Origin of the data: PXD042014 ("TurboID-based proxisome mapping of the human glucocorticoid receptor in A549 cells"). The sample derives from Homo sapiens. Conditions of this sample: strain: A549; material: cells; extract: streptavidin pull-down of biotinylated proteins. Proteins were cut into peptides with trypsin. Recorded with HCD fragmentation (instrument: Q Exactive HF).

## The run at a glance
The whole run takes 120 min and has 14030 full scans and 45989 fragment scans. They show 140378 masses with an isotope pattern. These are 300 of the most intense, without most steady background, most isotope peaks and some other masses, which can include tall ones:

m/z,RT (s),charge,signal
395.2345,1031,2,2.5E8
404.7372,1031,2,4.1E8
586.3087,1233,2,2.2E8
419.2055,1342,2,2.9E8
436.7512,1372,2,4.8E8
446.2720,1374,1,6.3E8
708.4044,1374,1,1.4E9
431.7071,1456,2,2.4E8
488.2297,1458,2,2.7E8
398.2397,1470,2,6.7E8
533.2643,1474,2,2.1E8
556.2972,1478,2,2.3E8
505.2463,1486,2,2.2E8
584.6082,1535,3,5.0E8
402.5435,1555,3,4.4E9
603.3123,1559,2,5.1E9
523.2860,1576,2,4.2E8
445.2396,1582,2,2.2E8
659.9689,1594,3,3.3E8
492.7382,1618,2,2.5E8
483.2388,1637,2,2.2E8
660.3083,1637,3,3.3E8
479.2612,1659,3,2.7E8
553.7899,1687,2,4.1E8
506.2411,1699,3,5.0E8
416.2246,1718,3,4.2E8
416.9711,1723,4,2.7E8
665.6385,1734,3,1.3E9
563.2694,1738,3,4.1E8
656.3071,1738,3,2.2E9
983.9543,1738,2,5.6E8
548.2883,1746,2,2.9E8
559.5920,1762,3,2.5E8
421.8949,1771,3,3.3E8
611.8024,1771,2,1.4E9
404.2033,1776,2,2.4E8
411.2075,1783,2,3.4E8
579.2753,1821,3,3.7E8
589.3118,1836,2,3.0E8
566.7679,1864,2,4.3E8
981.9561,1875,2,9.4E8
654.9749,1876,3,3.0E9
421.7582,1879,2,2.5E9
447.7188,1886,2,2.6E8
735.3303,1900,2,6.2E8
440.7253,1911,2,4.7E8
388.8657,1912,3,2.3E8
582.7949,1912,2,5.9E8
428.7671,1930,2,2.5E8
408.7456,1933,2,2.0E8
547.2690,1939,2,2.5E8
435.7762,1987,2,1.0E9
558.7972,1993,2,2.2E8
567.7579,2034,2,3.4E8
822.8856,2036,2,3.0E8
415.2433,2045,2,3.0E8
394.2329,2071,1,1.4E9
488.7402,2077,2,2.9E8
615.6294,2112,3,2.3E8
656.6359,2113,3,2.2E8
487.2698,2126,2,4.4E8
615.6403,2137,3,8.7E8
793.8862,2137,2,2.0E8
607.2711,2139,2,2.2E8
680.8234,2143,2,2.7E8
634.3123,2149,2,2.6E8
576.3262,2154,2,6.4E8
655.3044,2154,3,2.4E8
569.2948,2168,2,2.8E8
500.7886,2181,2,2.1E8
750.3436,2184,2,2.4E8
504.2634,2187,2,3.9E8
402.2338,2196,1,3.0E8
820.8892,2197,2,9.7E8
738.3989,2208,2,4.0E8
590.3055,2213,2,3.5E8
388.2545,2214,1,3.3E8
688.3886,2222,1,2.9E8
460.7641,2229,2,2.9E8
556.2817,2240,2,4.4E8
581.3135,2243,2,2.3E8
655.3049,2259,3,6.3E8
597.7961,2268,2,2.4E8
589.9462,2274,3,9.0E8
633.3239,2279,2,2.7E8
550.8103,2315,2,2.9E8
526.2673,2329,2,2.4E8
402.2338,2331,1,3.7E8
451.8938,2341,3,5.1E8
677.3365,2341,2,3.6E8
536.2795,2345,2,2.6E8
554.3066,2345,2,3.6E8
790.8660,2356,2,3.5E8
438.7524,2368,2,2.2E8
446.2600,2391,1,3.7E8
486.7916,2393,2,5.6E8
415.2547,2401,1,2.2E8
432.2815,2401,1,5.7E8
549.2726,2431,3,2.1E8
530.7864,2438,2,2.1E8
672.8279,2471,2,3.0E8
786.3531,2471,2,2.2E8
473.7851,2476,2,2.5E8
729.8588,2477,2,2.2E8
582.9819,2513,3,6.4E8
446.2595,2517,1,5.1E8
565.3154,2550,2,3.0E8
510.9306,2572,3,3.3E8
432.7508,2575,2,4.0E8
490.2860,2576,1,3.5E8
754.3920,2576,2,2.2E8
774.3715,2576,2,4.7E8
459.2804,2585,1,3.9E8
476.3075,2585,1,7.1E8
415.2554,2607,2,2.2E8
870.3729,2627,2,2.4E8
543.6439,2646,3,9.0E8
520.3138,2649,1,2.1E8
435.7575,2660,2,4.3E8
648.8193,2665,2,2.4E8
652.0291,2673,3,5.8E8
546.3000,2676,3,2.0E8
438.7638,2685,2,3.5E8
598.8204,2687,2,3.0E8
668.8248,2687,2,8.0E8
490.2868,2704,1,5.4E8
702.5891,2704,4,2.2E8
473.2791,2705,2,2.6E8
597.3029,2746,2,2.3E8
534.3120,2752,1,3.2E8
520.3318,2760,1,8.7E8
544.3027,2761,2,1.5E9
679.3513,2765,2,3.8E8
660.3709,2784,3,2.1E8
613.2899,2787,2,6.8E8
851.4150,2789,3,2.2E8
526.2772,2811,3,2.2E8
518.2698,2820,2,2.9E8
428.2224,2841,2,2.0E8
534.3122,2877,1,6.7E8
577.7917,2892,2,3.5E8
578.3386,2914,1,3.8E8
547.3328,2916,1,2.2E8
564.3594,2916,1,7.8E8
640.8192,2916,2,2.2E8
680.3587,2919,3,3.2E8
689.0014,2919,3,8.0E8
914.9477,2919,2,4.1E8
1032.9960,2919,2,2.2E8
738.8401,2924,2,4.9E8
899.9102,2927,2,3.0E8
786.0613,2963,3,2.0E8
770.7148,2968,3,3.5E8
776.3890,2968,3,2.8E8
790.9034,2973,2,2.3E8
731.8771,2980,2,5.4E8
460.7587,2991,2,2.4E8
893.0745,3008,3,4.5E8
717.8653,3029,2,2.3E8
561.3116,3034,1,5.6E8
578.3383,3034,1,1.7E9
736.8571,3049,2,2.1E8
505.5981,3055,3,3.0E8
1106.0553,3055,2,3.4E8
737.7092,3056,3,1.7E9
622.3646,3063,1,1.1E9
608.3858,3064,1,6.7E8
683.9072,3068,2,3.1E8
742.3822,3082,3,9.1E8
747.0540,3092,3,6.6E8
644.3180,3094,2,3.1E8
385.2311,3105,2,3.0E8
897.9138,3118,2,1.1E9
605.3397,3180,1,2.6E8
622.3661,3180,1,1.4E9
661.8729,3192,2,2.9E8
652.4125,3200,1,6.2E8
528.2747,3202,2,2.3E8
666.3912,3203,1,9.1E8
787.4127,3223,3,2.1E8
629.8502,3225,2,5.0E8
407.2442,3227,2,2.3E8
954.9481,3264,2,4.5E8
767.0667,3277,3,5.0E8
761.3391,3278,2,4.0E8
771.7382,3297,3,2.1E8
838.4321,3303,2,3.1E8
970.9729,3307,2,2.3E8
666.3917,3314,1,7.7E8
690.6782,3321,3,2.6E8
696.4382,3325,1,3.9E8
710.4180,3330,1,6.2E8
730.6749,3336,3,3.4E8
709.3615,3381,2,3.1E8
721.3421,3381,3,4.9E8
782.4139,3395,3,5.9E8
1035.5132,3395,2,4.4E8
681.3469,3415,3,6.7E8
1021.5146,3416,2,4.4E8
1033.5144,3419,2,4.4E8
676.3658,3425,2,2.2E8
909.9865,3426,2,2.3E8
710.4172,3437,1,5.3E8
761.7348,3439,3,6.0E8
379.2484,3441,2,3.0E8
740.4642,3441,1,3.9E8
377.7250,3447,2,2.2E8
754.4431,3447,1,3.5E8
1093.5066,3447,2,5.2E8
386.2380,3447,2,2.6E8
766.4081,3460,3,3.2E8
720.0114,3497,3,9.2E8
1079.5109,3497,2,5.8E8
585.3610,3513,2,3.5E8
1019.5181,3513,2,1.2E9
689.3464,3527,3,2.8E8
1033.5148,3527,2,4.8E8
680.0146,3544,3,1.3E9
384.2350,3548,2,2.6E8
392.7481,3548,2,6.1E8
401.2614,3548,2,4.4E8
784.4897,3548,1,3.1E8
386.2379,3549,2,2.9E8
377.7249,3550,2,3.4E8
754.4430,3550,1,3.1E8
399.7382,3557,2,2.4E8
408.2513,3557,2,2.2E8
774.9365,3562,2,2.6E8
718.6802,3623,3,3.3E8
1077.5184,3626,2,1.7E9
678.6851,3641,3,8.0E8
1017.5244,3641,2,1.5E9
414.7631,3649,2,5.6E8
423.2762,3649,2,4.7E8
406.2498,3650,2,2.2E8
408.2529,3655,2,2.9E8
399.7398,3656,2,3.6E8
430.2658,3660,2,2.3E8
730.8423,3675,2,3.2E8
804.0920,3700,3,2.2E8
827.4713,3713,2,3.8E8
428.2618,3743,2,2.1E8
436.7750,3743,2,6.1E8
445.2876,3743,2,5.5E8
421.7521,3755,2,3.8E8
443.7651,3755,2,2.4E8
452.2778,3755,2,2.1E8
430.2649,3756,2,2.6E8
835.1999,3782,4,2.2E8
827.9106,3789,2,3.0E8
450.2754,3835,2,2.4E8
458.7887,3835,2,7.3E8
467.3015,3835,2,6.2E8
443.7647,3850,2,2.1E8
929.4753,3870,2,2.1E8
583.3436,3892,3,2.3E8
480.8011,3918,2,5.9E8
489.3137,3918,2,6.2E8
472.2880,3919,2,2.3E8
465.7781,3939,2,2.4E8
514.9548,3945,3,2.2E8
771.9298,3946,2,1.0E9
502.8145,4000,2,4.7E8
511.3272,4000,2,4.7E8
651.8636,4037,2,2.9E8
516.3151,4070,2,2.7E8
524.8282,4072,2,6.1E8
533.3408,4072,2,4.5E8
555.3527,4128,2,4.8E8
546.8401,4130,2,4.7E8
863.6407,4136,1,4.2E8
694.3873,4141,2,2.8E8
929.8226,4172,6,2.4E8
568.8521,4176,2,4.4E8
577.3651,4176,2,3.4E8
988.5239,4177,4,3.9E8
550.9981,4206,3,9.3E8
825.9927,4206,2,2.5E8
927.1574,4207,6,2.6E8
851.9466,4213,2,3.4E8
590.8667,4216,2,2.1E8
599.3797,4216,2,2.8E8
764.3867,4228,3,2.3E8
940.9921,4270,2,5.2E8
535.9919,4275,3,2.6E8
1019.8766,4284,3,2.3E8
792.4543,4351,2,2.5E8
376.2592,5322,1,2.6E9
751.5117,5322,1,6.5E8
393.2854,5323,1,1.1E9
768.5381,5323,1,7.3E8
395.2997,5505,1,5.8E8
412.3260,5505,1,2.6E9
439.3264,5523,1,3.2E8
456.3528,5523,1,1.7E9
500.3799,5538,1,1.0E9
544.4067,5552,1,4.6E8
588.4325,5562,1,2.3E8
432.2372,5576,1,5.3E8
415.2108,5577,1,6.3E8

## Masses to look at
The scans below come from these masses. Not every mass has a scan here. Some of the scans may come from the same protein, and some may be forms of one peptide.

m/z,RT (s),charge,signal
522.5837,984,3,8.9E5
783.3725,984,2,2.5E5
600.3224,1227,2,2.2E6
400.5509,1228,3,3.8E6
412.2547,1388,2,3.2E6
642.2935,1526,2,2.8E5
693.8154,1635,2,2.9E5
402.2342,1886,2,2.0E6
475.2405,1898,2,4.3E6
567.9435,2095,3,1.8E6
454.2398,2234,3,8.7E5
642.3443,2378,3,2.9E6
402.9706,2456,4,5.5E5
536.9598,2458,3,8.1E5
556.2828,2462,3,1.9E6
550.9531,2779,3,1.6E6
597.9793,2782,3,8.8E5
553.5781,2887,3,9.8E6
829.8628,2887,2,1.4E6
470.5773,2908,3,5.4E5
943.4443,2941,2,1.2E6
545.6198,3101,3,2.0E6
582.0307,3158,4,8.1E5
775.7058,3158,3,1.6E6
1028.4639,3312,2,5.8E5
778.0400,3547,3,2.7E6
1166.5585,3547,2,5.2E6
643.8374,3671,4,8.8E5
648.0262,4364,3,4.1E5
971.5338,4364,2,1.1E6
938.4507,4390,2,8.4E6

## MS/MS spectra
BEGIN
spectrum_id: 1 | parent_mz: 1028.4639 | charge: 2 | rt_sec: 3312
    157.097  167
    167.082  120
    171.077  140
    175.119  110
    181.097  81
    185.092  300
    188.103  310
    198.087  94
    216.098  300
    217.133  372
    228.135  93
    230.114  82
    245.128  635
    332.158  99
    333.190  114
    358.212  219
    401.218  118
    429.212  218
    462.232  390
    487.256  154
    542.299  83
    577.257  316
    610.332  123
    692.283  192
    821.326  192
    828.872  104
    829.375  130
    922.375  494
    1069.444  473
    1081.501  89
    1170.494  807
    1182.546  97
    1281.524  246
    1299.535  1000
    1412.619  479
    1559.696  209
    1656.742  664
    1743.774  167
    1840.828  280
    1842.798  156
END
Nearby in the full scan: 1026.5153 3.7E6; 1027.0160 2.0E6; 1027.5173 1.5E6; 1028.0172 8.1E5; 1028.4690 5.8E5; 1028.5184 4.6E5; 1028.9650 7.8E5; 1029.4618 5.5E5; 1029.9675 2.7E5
Peptide candidates:
- NTPSPFIETFTEDDEASR | very high
Fragment matches:
y11	1299.535
y10	1170.494
y14	1656.742
internal PF	245.128
y8	922.375
y12	1412.619
y9	1069.444
y4	462.232
internal PF-CO	217.133
y5	577.257
a2	188.103
internal PS	185.092
b2	216.098
y16	1840.828
y11-H2O	1281.524
internal PFI	358.212
internal PSPF	429.212
y13	1559.696
y6	692.283
y7	821.326
internal PS-CO	157.097
y15	1743.774
internal PFIE	487.256
y14 2+ isotope	829.375
internal PS-H2O	167.082
y3	333.190
y1	175.119
y14 2+	828.872
internal SPF	332.158
b2-H2O	198.087
internal PSPFI	542.299

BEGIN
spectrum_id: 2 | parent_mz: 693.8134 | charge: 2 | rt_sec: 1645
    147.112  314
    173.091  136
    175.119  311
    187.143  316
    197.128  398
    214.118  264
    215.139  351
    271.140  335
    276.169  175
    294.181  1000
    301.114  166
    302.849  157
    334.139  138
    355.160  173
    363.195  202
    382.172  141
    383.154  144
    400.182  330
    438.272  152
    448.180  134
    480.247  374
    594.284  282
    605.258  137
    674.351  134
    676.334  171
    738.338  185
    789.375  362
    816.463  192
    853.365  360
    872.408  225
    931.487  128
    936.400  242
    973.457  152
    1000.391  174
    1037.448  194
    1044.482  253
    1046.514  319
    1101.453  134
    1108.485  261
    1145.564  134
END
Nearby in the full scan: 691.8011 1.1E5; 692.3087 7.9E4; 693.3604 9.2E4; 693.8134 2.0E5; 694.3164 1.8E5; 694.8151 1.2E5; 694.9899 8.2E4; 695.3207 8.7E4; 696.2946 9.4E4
Peptide candidates:
- ITATM[Oxidation]DDM[Oxidation]LSTR | very high
Fragment matches:
b2-H2O	197.128
y7-CH4SO	789.375
y7	853.365
b2	215.139
a2	187.143
y1	175.119
y10-CH4SO	1108.485
y8-CH4SO	936.400
y3	363.195
y9-CH4SO	1037.448
y6	738.338
y2	276.169
y8	1000.391
y9	1101.453

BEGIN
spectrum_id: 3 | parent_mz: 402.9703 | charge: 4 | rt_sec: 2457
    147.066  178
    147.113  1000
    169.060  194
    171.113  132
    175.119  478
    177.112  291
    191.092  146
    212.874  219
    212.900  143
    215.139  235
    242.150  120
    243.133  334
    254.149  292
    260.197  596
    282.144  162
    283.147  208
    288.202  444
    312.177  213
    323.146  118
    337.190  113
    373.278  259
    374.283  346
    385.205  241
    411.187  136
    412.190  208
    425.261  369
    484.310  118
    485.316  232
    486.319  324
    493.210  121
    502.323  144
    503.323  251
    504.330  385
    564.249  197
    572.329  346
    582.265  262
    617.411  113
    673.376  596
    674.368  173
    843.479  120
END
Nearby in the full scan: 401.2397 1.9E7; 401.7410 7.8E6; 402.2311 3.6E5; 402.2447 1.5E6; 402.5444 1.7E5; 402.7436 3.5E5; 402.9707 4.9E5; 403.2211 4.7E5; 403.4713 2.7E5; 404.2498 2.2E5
Peptide candidates:
- NAHSTAIAGLTFLHR | very high
Fragment matches:
y5	673.376
y1	175.119
y3	425.261
y4	572.329
b6	582.265
y2	312.177
b6-H2O	564.249
b2-NH3	169.060
b5-H2O	493.210
y7	843.479
internal IAG	242.150
b3	323.146
y5 2+	337.190

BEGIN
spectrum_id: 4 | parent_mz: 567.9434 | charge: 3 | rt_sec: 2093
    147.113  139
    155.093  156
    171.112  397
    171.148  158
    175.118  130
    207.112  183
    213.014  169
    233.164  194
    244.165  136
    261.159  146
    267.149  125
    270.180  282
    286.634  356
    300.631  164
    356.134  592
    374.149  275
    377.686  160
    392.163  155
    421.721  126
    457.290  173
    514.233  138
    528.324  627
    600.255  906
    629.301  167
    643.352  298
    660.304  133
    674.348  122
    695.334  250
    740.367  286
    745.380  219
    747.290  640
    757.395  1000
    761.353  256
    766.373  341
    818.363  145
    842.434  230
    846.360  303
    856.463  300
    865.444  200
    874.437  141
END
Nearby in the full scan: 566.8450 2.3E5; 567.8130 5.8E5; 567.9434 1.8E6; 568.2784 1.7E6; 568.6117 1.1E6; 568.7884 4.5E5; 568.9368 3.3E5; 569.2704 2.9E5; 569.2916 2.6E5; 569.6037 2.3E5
Peptide candidates:
- HW[Dioxidation]PFM[Oxidation]VVNDAGRPK | high
Fragment matches:
y7	757.395
b4	600.255
b5	747.290
y5	528.324
b2	356.134
b6	846.360
y8	856.463
y6	643.352
y7-NH3	740.367
b5 2+	374.149
y4	457.290
b4 2+	300.631
internal PFM[Oxidation]	392.163
a6	818.363
y1	147.113
y2	244.165

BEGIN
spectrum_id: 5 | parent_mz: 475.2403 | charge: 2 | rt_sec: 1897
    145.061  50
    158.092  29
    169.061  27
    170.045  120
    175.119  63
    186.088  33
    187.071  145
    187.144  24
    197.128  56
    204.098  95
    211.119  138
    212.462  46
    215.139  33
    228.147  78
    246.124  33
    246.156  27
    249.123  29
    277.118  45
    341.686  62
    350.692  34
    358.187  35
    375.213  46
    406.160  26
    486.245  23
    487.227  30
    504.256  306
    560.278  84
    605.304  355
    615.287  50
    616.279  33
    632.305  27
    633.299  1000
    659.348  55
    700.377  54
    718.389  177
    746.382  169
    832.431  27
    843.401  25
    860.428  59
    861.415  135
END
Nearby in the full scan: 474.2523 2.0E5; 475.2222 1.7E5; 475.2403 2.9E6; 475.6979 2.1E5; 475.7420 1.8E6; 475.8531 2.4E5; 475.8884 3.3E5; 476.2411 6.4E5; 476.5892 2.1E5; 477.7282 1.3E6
Peptide candidates:
- ARFEELNA | very high
Fragment matches:
b5	633.299
a5	605.304
b4	504.256
a6	718.389
b6	746.382
y2-NH3	187.071
b2-NH3	211.119
y7-NH3	861.415
y2	204.098
b2	228.147
b7	860.428
b5-H2O	615.287
b3	375.213
internal FE	277.118
b3-NH3	358.187
y2-H2O	186.088
b4-NH3	487.227
internal FE-CO	249.123
a7	832.431
internal FEE	406.160
b7-NH3	843.401
b4-H2O	486.245

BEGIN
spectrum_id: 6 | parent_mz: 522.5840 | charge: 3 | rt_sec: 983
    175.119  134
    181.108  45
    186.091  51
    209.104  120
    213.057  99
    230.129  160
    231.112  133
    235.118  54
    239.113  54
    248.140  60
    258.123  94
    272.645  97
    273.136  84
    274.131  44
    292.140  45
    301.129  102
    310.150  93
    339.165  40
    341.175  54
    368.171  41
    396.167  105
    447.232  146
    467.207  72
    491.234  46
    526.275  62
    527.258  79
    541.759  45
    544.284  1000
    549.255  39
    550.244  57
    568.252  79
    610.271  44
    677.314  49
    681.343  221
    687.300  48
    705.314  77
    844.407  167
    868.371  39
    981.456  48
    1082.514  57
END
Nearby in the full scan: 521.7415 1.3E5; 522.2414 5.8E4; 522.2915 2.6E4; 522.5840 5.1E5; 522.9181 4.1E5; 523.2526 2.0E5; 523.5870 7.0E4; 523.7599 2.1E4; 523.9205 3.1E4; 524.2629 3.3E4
Peptide candidates:
- QFHATHYHPSNAR | very high
Fragment matches:
y5	544.284
y6	681.343
y7	844.407
y4	447.232
y1	175.119
internal HA	209.104
b3-NH3	396.167
internal HY	301.129
y5 2+	272.645
b2-H2O	258.123
internal HAT	310.150
internal HY-CO	273.136
y5-NH3	527.258
b5-NH3	568.252
b6-NH3	705.314
b4-NH3	467.207
y5-H2O	526.275
a2	248.140
y9	1082.514
internal HP	235.118
y6 2+	341.175
internal TH	239.113
y8	981.456
y8 2+	491.234
internal HAT-H2O	292.140
internal HA-CO	181.108
y9 2+	541.759
b7-NH3	868.371

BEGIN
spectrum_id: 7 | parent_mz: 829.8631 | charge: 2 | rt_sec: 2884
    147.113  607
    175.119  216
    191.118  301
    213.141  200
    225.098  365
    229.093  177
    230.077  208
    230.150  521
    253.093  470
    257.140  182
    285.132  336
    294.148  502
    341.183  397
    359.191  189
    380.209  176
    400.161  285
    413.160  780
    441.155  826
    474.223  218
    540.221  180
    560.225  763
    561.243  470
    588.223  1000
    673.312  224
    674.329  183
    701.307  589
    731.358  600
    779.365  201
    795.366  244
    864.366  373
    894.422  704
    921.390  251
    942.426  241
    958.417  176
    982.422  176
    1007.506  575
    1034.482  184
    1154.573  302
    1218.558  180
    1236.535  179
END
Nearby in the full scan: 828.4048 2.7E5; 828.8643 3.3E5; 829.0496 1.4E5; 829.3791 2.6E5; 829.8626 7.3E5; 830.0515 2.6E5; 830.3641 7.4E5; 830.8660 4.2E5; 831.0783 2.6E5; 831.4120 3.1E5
Peptide candidates:
- GMDHFLYGLSDEM[Oxidation]K | very high
Fragment matches:
b5	588.223
b4	441.155
a4	413.160
a5	560.225
y8-CH4SO	894.422
y1	147.113
y7-CH4SO	731.358
b6	701.307
y9-CH4SO	1007.506
y2-CH4SO	230.150
y2	294.148
b7	864.366
y10-CH4SO	1154.573
internal DHF	400.161
b8	921.390
a6	673.312
y3-CH4SO	359.191
b9	1034.482
b11	1236.535
y8	958.417

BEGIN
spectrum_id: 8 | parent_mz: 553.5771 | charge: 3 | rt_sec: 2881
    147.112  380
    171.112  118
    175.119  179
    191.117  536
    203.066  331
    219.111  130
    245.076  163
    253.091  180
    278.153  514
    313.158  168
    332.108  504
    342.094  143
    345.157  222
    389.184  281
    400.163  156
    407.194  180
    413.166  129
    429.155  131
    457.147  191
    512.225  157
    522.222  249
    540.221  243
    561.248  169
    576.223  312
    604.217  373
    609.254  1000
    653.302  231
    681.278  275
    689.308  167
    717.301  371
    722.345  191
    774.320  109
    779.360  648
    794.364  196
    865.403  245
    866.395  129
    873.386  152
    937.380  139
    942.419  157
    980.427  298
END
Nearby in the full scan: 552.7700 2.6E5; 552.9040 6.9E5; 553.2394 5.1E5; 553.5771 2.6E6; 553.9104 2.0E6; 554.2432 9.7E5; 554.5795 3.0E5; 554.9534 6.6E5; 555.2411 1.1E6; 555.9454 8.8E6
Peptide candidates:
- GM[Oxidation]DHFLYGLSDEMK | very high
Fragment matches:
y5	609.254
y7	779.360
y2	278.153
internal SDE	332.108
y1	147.112
b5	604.217
b6	717.301
internal SD	203.066
a5	576.223
y3-H2O	389.184
y4	522.222
b5-CH4SO	540.221
b6-CH4SO	653.302
b4	457.147
internal DH	253.091
y3	407.194
a6	689.308
internal DE	245.076
y8	942.419
internal DHF	400.163
b8-CH4SO	873.386
b8	937.380
a4	429.155
internal GL	171.112

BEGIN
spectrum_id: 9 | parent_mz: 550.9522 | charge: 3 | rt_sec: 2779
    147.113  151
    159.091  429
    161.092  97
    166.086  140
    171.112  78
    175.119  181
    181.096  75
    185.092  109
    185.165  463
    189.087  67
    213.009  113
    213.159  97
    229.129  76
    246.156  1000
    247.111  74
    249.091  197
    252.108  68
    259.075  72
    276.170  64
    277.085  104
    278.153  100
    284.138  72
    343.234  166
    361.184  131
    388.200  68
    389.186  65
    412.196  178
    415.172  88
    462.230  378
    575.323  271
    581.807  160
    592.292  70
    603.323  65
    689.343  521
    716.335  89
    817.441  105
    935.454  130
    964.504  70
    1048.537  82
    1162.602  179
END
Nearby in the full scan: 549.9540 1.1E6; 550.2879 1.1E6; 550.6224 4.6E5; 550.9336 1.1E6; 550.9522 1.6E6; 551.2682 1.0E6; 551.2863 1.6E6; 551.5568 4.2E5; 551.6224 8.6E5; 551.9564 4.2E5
Peptide candidates:
- LVM[Oxidation]EPTFKPWQMK | very high
Fragment matches:
y5	689.343
a2	185.165
immonium W	159.091
y9	1162.602
internal PWQ	412.196
y9 2+	581.807
y1	147.113
y6	817.441
y2	278.153
b2	213.159
y8-NH3	1048.537
y7	964.504
y4	592.292
y3-H2O	388.200
y3-NH3	389.186

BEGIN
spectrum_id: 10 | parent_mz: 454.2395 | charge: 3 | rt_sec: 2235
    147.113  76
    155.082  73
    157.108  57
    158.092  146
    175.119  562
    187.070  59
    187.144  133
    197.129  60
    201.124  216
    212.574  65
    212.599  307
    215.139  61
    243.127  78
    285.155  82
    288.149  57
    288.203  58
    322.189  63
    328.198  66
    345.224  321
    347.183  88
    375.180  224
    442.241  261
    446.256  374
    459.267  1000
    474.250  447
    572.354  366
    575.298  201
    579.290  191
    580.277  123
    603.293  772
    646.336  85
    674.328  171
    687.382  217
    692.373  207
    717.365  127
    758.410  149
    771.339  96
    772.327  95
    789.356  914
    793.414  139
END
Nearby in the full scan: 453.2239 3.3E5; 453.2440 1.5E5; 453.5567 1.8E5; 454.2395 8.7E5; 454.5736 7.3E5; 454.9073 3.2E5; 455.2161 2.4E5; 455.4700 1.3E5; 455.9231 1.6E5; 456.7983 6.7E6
Peptide candidates:
- RMSVEADINGLR | very high
Fragment matches:
y4	459.267
b7	789.356
b5	603.293
y1	175.119
b4	474.250
a4	446.256
y5	572.354
y3	345.224
y4-NH3	442.241
b3	375.180
y6	687.382
a5	575.298
b6	674.328
y7	758.410
y1-NH3	158.092
b7-H2O	771.339
b7-NH3	772.327
a3	347.183
a6	646.336
internal ING	285.155
y3-NH3	328.198
internal AD	187.070
y2	288.203
y1-H2O	157.108
b2	288.149

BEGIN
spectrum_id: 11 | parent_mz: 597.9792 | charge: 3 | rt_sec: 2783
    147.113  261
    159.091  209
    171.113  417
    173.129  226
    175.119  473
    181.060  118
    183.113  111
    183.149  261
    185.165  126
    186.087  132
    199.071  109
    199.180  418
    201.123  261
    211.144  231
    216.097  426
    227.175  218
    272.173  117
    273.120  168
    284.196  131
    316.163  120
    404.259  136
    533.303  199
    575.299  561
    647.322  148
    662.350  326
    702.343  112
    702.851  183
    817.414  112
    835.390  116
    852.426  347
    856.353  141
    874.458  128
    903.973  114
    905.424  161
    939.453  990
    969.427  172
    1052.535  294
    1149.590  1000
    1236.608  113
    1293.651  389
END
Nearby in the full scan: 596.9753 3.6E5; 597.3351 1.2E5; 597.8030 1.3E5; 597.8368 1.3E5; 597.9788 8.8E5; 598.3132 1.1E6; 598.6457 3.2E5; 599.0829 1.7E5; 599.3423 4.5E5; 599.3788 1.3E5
Peptide candidates:
- GLLSQGSPLSW[Trp->Kynurenin]EETKR | high
Fragment matches:
y9	1149.590
y7	939.453
y9 2+	575.299
y1	175.119
internal SQ	216.097
internal LL-CO	199.180
b2	171.113
y11	1293.651
y6	852.426
y5	662.350
y8	1052.535
internal LS	201.123
internal PL-CO	183.149
internal PL	211.144
internal LS-CO	173.129
internal LL	227.175
immonium W	159.091
y4	533.303
y12-NH3 2+	702.851
internal SQG	273.120
y11 2+	647.322
y3	404.259
internal QG	186.087
b3	284.196
y6-NH3	835.390
y10	1236.608
y12-H2O 2+	702.343
internal LS-H2O	183.113

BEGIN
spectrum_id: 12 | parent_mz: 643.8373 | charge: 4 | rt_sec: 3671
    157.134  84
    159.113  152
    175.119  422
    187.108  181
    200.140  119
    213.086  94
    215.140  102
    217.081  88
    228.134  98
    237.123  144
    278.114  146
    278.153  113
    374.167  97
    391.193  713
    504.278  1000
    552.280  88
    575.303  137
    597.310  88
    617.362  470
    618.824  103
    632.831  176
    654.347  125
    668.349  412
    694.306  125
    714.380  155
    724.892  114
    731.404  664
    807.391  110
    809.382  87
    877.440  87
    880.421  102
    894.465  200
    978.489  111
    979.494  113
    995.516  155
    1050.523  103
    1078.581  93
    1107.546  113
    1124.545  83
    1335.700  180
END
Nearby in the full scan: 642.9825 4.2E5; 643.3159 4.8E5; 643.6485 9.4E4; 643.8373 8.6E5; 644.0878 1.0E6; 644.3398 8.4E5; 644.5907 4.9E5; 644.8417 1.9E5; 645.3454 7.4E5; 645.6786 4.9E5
Peptide candidates:
- VSVGIHKEDIDAAIETYNLLSER | very high
Fragment matches:
y4	504.278
y3	391.193
y6	731.404
y5	617.362
y1	175.119
b13 2+	668.349
y7	894.465
b2	187.108
b13	1335.700
b12 2+	632.831
y6-NH3	714.380
y8	995.516
a2	159.113
internal YN	278.114
internal NL-CO	200.140
b14 2+	724.892
b18 2+	978.489
y18-NH3 2+	1050.523
internal NL	228.134
y3-NH3	374.167
b10	1078.581
internal SE	217.081
b11 2+	597.310
y7-NH3	877.440

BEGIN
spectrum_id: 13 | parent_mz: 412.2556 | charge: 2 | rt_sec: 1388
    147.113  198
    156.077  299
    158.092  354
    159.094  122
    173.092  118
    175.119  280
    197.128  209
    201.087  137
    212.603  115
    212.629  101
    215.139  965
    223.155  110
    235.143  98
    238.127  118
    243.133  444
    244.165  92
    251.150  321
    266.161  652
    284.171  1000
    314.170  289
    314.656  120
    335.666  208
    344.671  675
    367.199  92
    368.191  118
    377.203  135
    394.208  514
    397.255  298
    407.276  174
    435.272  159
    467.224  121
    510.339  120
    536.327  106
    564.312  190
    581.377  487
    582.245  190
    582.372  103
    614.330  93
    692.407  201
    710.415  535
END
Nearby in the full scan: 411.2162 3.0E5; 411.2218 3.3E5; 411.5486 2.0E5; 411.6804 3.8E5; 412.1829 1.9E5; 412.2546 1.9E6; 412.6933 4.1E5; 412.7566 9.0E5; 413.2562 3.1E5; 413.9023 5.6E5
Peptide candidates:
- IEALLHK | very high
Fragment matches:
y2	284.171
a2	215.139
y2-H2O	266.161
y6	710.415
y5	581.377
b2	243.133
internal LH	251.150
y3	397.255
b3	314.170
y6-H2O	692.407
y1	147.113
internal ALLH	435.272
internal EA	201.087
y4	510.339
internal EA-CO	173.092
internal LH-CO	223.155

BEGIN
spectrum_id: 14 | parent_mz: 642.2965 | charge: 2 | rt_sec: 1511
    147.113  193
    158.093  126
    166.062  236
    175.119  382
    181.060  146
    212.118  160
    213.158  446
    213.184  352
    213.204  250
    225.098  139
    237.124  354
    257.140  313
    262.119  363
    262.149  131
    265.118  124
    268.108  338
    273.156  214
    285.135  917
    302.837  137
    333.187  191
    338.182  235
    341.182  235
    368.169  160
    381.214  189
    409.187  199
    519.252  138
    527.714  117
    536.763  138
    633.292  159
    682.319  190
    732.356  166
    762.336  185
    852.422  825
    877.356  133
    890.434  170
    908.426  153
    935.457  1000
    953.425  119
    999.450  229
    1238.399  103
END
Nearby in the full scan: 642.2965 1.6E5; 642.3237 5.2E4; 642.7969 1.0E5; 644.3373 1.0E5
Peptide candidates:
- FHM[Oxidation]GLYGETGR | very high
Fragment matches:
y9-CH4SO	935.457
b2	285.135
y8	852.422
y1	175.119
a2	257.140
y9	999.450
y3	333.187
y6	682.319
b3-CH4SO	368.169
parent-H2O 2+	633.292
y5	519.252
y1-NH3	158.093

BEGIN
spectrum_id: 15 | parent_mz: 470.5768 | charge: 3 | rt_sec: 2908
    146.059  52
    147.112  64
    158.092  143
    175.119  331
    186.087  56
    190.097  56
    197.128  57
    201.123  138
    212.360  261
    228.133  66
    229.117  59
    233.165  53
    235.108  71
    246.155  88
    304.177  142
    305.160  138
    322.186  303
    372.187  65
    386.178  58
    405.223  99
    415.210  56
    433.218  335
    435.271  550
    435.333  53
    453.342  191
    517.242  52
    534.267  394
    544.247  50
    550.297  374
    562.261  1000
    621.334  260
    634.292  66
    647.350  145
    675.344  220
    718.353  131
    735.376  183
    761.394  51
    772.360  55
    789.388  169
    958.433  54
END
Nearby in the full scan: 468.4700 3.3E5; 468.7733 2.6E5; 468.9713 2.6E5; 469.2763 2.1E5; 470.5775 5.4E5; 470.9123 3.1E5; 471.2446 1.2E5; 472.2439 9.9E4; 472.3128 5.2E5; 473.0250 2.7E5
Peptide candidates:
- RFEELNADLFR | very high
Fragment matches:
b4	562.261
y3	435.271
a4	534.267
y4	550.297
b3	433.218
y1	175.119
y2	322.186
y5	621.334
b5	675.344
y6	735.376
b6	789.388
a5	647.350
y1-NH3	158.092
b2	304.177
y2-NH3	305.160
internal DL-CO	201.123
y6-NH3	718.353
a3	405.223
internal LN	228.133
internal DL	229.117
b3-H2O	415.210
internal NA	186.087
b6-NH3	772.360
b8-NH3	958.433
a6	761.394
b4-H2O	544.247

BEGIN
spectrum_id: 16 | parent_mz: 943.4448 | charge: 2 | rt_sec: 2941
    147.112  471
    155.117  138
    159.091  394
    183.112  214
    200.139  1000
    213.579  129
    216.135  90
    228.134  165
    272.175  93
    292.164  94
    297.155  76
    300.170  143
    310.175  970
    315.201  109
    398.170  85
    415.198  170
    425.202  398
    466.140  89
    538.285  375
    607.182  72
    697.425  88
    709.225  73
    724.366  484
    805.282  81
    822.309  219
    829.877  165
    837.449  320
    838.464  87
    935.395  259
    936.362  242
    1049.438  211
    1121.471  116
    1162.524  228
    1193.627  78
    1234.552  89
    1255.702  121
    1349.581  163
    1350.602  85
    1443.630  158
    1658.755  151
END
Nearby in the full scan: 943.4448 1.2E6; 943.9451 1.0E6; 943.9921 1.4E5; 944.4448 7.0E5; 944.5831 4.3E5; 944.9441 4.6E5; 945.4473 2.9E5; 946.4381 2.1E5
Peptide candidates:
- APPC[Dioxidation]EYKDWLTKMSGK | very low
Fragment matches:
y1	147.112
immonium W	159.091
b8	936.362
y10	1193.627

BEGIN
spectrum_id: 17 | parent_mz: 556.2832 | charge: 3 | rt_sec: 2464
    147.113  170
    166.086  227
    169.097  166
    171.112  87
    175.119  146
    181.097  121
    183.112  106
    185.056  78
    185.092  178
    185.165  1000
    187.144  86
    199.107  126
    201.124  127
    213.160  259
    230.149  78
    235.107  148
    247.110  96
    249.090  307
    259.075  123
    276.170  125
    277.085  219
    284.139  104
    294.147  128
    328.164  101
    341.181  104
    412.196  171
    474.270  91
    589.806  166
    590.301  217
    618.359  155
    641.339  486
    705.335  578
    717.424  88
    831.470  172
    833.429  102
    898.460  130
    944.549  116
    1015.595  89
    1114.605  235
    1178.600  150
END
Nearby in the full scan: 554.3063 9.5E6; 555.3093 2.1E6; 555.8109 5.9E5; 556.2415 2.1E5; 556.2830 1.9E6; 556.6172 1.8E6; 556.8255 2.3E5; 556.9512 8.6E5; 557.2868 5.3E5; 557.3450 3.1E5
Compared with scan 9, the neutral mass is about 15.99 Da heavier. Recurring here: that scan's b2 and y1. Moved by the same mass, divided by the ion's charge: that scan's y2 to 294.147, y5 to 705.335, y6 to 833.429, y9 to 1178.600, y9 2+ to 589.806.
Peptide candidates:
- LVM[Oxidation]EPTFKPWQM[Oxidation]K | very high
Fragment matches:
a2	185.165
y5	705.335
y5-CH4SO	641.339
b2	213.160
y9-CH4SO	1114.605
internal PWQ	412.196
y1	147.113
y9 2+	589.806
y9	1178.600
y2	294.147
y6	833.429
internal PTFK	474.270
y2-CH4SO	230.149

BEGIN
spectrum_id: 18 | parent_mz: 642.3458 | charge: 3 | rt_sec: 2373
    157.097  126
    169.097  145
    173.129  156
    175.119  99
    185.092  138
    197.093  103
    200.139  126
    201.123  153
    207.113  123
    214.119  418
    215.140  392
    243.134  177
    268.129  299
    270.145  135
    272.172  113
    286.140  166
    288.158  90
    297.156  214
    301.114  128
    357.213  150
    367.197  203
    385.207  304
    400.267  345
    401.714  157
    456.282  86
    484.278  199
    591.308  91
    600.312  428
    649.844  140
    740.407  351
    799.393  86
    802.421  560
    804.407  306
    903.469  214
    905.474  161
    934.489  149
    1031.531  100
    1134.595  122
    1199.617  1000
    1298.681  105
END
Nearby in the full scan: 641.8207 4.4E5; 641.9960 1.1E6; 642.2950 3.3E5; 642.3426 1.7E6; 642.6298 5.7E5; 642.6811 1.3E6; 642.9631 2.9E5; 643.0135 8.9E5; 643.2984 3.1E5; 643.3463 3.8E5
Peptide candidates:
- IEPSTVVPAQTPW[Trp->Kynurenin]DKPR | high
Fragment matches:
y10	1199.617
y6	802.421
y10 2+	600.312
a2	215.140
y3	400.267
internal PSTV	385.207
internal PST-H2O	268.129
y7	903.469
internal PAQ	297.156
internal PSTVV	484.278
b2	243.134
internal PST	286.140
y6 2+	401.714
internal TV-CO	173.129
internal TV	201.123
internal PA	169.097
y11 2+	649.844
internal PS	185.092
internal STV-H2O	270.145
internal PS-CO	157.097
y2	272.172
y11	1298.681
y8	1031.531
y1	175.119
y10-H2O 2+	591.308
internal STV	288.158

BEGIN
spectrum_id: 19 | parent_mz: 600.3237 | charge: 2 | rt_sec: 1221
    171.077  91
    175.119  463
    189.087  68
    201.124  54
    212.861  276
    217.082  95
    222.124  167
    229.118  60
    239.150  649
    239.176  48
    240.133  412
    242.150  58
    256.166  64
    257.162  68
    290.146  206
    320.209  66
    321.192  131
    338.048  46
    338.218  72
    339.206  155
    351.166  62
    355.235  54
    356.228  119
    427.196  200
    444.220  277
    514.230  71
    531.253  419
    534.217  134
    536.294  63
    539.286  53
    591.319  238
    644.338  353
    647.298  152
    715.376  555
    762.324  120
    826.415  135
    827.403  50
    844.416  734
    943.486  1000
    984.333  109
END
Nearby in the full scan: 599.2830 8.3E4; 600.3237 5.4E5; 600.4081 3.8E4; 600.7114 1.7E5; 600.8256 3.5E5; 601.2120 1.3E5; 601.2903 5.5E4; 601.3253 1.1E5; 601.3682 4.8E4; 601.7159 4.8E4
Peptide candidates:
- QKVEALSPGDR | very high
Fragment matches:
y9	943.486
y8	844.416
b2-H2O	239.150
y7	715.376
y1	175.119
y5	531.253
b2-NH3	240.133
y6	644.338
y4	444.220
parent-H2O 2+	591.319
y2	290.146
y4-NH3	427.196
b3-NH3	339.206
b3	356.228
b3-H2O	338.218
y5-NH3	514.230
b2	257.162
y10 2+	536.294
internal VE	229.118
internal LS	201.124
b5-NH3	539.286

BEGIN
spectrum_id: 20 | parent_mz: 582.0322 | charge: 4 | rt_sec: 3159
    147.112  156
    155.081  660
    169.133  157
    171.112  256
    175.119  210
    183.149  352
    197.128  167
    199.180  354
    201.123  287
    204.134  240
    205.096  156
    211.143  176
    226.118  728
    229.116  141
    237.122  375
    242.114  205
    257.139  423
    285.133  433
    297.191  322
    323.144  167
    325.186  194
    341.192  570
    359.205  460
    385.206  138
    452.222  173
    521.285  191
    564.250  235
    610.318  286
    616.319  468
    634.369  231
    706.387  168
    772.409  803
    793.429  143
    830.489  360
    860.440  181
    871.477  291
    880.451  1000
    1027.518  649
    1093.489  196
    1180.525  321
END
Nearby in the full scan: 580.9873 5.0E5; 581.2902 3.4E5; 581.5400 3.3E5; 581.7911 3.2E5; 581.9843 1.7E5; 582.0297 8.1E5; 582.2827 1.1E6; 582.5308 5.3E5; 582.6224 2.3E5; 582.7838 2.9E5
Peptide candidates:
- GPAVGIDLGTTYSC[Cysteinyl]VGVFQHGK | high
Fragment matches:
y7	772.409
b3	226.118
b2	155.081
y3	341.192
y5	616.319
a4	297.191
y10	1180.525
y8	871.477
b7	610.318
y2	204.134
y9	1093.489
b4	325.186
y4-NH3	452.222
internal QHG	323.144
y1	147.112
internal VGID	385.206

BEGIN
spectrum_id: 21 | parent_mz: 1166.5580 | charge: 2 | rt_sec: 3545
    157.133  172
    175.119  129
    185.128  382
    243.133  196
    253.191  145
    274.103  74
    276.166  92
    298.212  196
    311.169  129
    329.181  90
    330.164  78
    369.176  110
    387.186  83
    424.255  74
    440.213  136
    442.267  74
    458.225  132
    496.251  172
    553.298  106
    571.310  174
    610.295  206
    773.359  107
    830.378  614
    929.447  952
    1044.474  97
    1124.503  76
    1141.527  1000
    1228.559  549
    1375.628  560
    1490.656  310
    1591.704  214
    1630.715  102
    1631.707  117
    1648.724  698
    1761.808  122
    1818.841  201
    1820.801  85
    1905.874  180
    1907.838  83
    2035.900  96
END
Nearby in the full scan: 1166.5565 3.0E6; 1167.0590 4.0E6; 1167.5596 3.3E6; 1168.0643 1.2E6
Peptide candidates:
- ALIESGLGTDFSPDVGYNGYTR | very high
Fragment matches:
y10	1141.527
y8	929.447
y15	1648.724
y7	830.378
y12	1375.628
y11	1228.559
b2	185.128
y13	1490.656
y14	1591.704
y5	610.295
y17	1818.841
b3	298.212
internal IE	243.133
y18	1905.874
b6	571.310
a2	157.133
y4	496.251
y1	175.119
y16	1761.808
y15-NH3	1631.707
internal PDVG	369.176
y6	773.359
b6-H2O	553.298
y15-H2O	1630.715
y9	1044.474
y2	276.166
internal GLGT	329.181
internal IESG	387.186
internal IES	330.164
y10-NH3	1124.503
internal ESG	274.103

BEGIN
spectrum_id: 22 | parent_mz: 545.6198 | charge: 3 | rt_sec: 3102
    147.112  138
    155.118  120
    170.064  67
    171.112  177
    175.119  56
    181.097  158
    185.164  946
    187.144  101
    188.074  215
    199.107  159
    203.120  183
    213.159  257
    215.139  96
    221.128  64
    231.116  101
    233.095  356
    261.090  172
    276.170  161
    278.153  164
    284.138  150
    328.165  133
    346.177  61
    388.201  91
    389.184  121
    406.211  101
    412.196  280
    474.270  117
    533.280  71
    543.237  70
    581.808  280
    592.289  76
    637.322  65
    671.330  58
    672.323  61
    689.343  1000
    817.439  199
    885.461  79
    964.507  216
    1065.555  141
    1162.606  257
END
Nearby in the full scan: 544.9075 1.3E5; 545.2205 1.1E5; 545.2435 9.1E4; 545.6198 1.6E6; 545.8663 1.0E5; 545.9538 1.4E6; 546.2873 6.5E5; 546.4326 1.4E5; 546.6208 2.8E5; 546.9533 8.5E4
Relative to scan 9, this peptide measures about 16.00 Da lighter. Shared peaks include that scan's y1, y2, y4, y5, y6, y7, y9 and y9 2+.
Peptide candidates:
- LVMEPTFKPWQMK | very high
Fragment matches:
y5	689.343
a2	185.164
internal ME-CO	233.095
internal PWQ	412.196
y9 2+	581.808
b2	213.159
y9	1162.606
y7	964.507
y6	817.439
internal VM-CO	203.120
internal PT-CO	171.112
internal ME	261.090
y2	278.153
internal FK	276.170
internal PT	199.107
internal PT-H2O	181.097
internal PW	284.138
y8	1065.555
y1	147.112
internal PTF-H2O	328.165
y3-NH3	389.184
internal PTFK	474.270
y3	406.211
internal VM	231.116
y3-H2O	388.201
y4	592.289
y8 2+	533.280
internal PWQM	543.237
y10-H2O 2+	637.322
internal PTF	346.177
y5-NH3	672.323

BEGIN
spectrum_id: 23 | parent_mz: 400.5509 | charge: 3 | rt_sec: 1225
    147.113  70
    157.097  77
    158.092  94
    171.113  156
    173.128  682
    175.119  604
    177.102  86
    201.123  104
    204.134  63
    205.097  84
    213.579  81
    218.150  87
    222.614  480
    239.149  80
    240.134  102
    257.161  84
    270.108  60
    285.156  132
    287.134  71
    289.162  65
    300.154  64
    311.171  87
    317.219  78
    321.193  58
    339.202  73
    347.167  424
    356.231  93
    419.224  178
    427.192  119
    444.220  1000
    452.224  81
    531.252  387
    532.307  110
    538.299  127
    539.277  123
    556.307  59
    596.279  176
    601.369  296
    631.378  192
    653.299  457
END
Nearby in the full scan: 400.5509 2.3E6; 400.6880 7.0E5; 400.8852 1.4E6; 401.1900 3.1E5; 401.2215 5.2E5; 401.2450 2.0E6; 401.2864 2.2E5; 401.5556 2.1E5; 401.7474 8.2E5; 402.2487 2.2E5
Same neutral mass as scan 19, in a different charge state and at about the same time. The peaks in common include scan 19's b2, b3, y1, y4 and y5.
Peptide candidates:
- QKVEALSPGDR | very high
Fragment matches:
y4	444.220
internal LS-CO	173.128
y1	175.119
y4 2+	222.614
y3	347.167
y5	531.252
b5-H2O	538.299
b5-NH3	539.277
y4-NH3	427.192
internal LS	201.123
b2-NH3	240.134
y1-NH3	158.092
b3	356.231
b2	257.161
b2-H2O	239.149
b3-NH3	339.202
internal VEA	300.154
internal PGD	270.108
b5	556.307

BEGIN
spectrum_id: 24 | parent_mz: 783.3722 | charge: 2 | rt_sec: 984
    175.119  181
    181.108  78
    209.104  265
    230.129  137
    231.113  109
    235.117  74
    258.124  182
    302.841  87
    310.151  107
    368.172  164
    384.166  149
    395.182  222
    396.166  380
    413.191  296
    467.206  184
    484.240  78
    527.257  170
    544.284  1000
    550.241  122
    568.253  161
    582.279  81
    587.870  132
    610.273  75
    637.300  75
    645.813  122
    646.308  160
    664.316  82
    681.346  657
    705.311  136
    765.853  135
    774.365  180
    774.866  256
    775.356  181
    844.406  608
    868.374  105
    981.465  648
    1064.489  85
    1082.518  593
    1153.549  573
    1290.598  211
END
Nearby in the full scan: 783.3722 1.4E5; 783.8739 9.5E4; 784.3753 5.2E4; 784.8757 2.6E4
Same neutral mass as scan 6, at another charge and at about the same time. Recurring here: that scan's y1, y5, y6, y7, y8 and y9.
Peptide candidates:
- QFHATHYHPSNAR | very high
Fragment matches:
y5	544.284
y6	681.346
y8	981.465
y7	844.406
y9	1082.518
y10	1153.549
b3-NH3	396.166
b3	413.191
internal HA	209.104
parent-NH3 2+	774.866
b3-H2O	395.182
y11	1290.598
b4-NH3	467.206
b2-H2O	258.124
y1	175.119
parent-H2O 2+	774.365
y5-NH3	527.257
b5-NH3	568.253
b6-NH3	705.311
y11 2+	645.813
internal HAT	310.151
b7-NH3	868.374
y9-H2O	1064.489
y6-NH3	664.316
internal HA-CO	181.108
b4	484.240
y11-NH3 2+	637.300
internal HP	235.117

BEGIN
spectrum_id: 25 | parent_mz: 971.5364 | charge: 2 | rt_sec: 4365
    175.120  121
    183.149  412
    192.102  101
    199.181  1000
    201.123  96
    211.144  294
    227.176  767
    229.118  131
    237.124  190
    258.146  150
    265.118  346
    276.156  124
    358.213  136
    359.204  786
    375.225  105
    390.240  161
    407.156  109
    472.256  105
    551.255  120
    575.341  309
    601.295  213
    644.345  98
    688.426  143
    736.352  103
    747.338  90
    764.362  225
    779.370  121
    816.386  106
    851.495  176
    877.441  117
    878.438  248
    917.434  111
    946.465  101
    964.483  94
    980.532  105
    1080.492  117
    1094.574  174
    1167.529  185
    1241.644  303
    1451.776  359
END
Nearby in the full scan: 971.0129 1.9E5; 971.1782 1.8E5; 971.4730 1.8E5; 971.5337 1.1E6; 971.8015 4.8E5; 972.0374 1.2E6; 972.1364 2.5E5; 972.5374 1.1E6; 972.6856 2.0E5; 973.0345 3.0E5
Peptide candidates:
- LIYTPIFNEYISLVEK | very high
Fragment matches:
a2	199.181
b2	227.176
internal PI-CO	183.149
y12	1451.776
internal YT	265.118
y5	575.341
y10	1241.644
internal PI	211.144
internal PIFNEY	764.362
internal PIFNE	601.295
internal YT-CO	237.124
y7	851.495
y9	1094.574
b3	390.240
y2-H2O	258.146
y6	688.426
internal PIF	358.213
internal VE	229.118
y2	276.156
internal NEY	407.156
y3	375.225
y8	980.532
internal PIFN	472.256
internal IS	201.123

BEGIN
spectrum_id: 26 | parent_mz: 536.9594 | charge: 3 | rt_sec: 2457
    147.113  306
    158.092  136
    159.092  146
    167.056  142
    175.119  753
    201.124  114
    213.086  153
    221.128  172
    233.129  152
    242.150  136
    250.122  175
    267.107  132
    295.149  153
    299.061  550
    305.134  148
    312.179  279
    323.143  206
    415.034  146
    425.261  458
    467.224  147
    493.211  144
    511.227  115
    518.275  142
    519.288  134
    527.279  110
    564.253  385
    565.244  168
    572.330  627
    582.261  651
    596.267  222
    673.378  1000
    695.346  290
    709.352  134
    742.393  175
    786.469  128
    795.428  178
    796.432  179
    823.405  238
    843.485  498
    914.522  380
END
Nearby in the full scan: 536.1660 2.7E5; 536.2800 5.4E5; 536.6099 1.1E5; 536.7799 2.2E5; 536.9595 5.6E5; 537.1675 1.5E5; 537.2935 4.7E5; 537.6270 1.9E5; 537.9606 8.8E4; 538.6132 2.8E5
The same neutral mass as scan 3, in a different charge state and at about the same time. Shared peaks include that scan's b3, b6, y1, y2, y3, y4, y5 and y7.
Peptide candidates:
- NAHSTAIAGLTFLHR | very high
Fragment matches:
y5	673.378
y1	175.119
b6	582.261
y4	572.330
y7	843.485
y3	425.261
b6-H2O	564.253
y8	914.522
b7	695.346
y2	312.179
b9	823.405
b3	323.143
a3	295.149
b3-H2O	305.134
b5-H2O	493.211
a2	158.092
internal IAG	242.150
y6	786.469
b5	511.227

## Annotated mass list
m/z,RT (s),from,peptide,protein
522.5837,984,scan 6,QFHATHYHPSNAR,PITRM1
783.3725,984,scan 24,QFHATHYHPSNAR,PITRM1
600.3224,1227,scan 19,QKVEALSPGDR,PITRM1
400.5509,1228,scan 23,QKVEALSPGDR,PITRM1
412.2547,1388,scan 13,IEALLHK,PITRM1
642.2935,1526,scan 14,FHM[Oxidation]GLYGETGR,TEX264
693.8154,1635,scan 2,ITATM[Oxidation]DDM[Oxidation]LSTR,ARID1A
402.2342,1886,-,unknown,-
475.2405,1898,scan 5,ARFEELNA,HSPA8 (or a close relative)
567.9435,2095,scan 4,HW[Dioxidation]PFM[Oxidation]VVNDAGRPK,HSPA8
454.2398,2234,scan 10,RMSVEADINGLR,"KRT14 (or a close relative), a contaminant"
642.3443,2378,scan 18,IEPSTVVPAQTPW[Trp->Kynurenin]DKPR,PITRM1
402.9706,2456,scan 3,NAHSTAIAGLTFLHR,WDR36
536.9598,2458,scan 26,NAHSTAIAGLTFLHR,WDR36
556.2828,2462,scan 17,LVM[Oxidation]EPTFKPWQM[Oxidation]K,PITRM1
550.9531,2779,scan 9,LVM[Oxidation]EPTFKPWQMK,PITRM1
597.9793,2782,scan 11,GLLSQGSPLSW[Trp->Kynurenin]EETKR,GCLC
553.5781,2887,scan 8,GM[Oxidation]DHFLYGLSDEMK,PITRM1
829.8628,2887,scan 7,GMDHFLYGLSDEM[Oxidation]K,PITRM1
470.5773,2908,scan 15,RFEELNADLFR,HSPA8 (or a close relative)
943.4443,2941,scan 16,APPC[Dioxidation]EYKDWLTKMSGK (only a guess),"PRKDC, if the peptide is right"
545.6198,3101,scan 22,LVMEPTFKPWQMK,PITRM1
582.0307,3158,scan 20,GPAVGIDLGTTYSC[Cysteinyl]VGVFQHGK,HSPA8
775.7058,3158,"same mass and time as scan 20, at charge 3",GPAVGIDLGTTYSC[Cysteinyl]VGVFQHGK,HSPA8
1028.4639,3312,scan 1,NTPSPFIETFTEDDEASR,GCLC
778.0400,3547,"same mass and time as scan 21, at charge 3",ALIESGLGTDFSPDVGYNGYTR,PITRM1
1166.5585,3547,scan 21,ALIESGLGTDFSPDVGYNGYTR,PITRM1
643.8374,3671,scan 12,VSVGIHKEDIDAAIETYNLLSER,RRM1
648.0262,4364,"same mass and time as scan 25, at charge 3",LIYTPIFNEYISLVEK,ARL2BP
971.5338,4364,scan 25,LIYTPIFNEYISLVEK,ARL2BP
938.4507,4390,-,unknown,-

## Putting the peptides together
- Scans 1 and 11: 2 peptides of Glutamate--cysteine ligase catalytic subunit (GCLC, P48506). These scans cover residues 2-17 and 212-229 of its 637 residues.
- Scans 4, 5, 15 and 20: 4 peptides of Heat shock cognate 71 kDa protein (HSPA8, P11142). These scans cover residues 4-25, 89-102 and 300-311 of its 646 residues. 2 of the peptides could also come from a close relative.
- Scans 6, 7, 8, 9, 13, 17, 18, 19, 21, 22, 23 and 24: 7 peptides of Presequence protease, mitochondrial (PITRM1, Q5JRX3). These scans cover residues 252-264, 291-307, 364-385, 425-431, 524-534, 842-854 and 973-986 of its 1037 residues.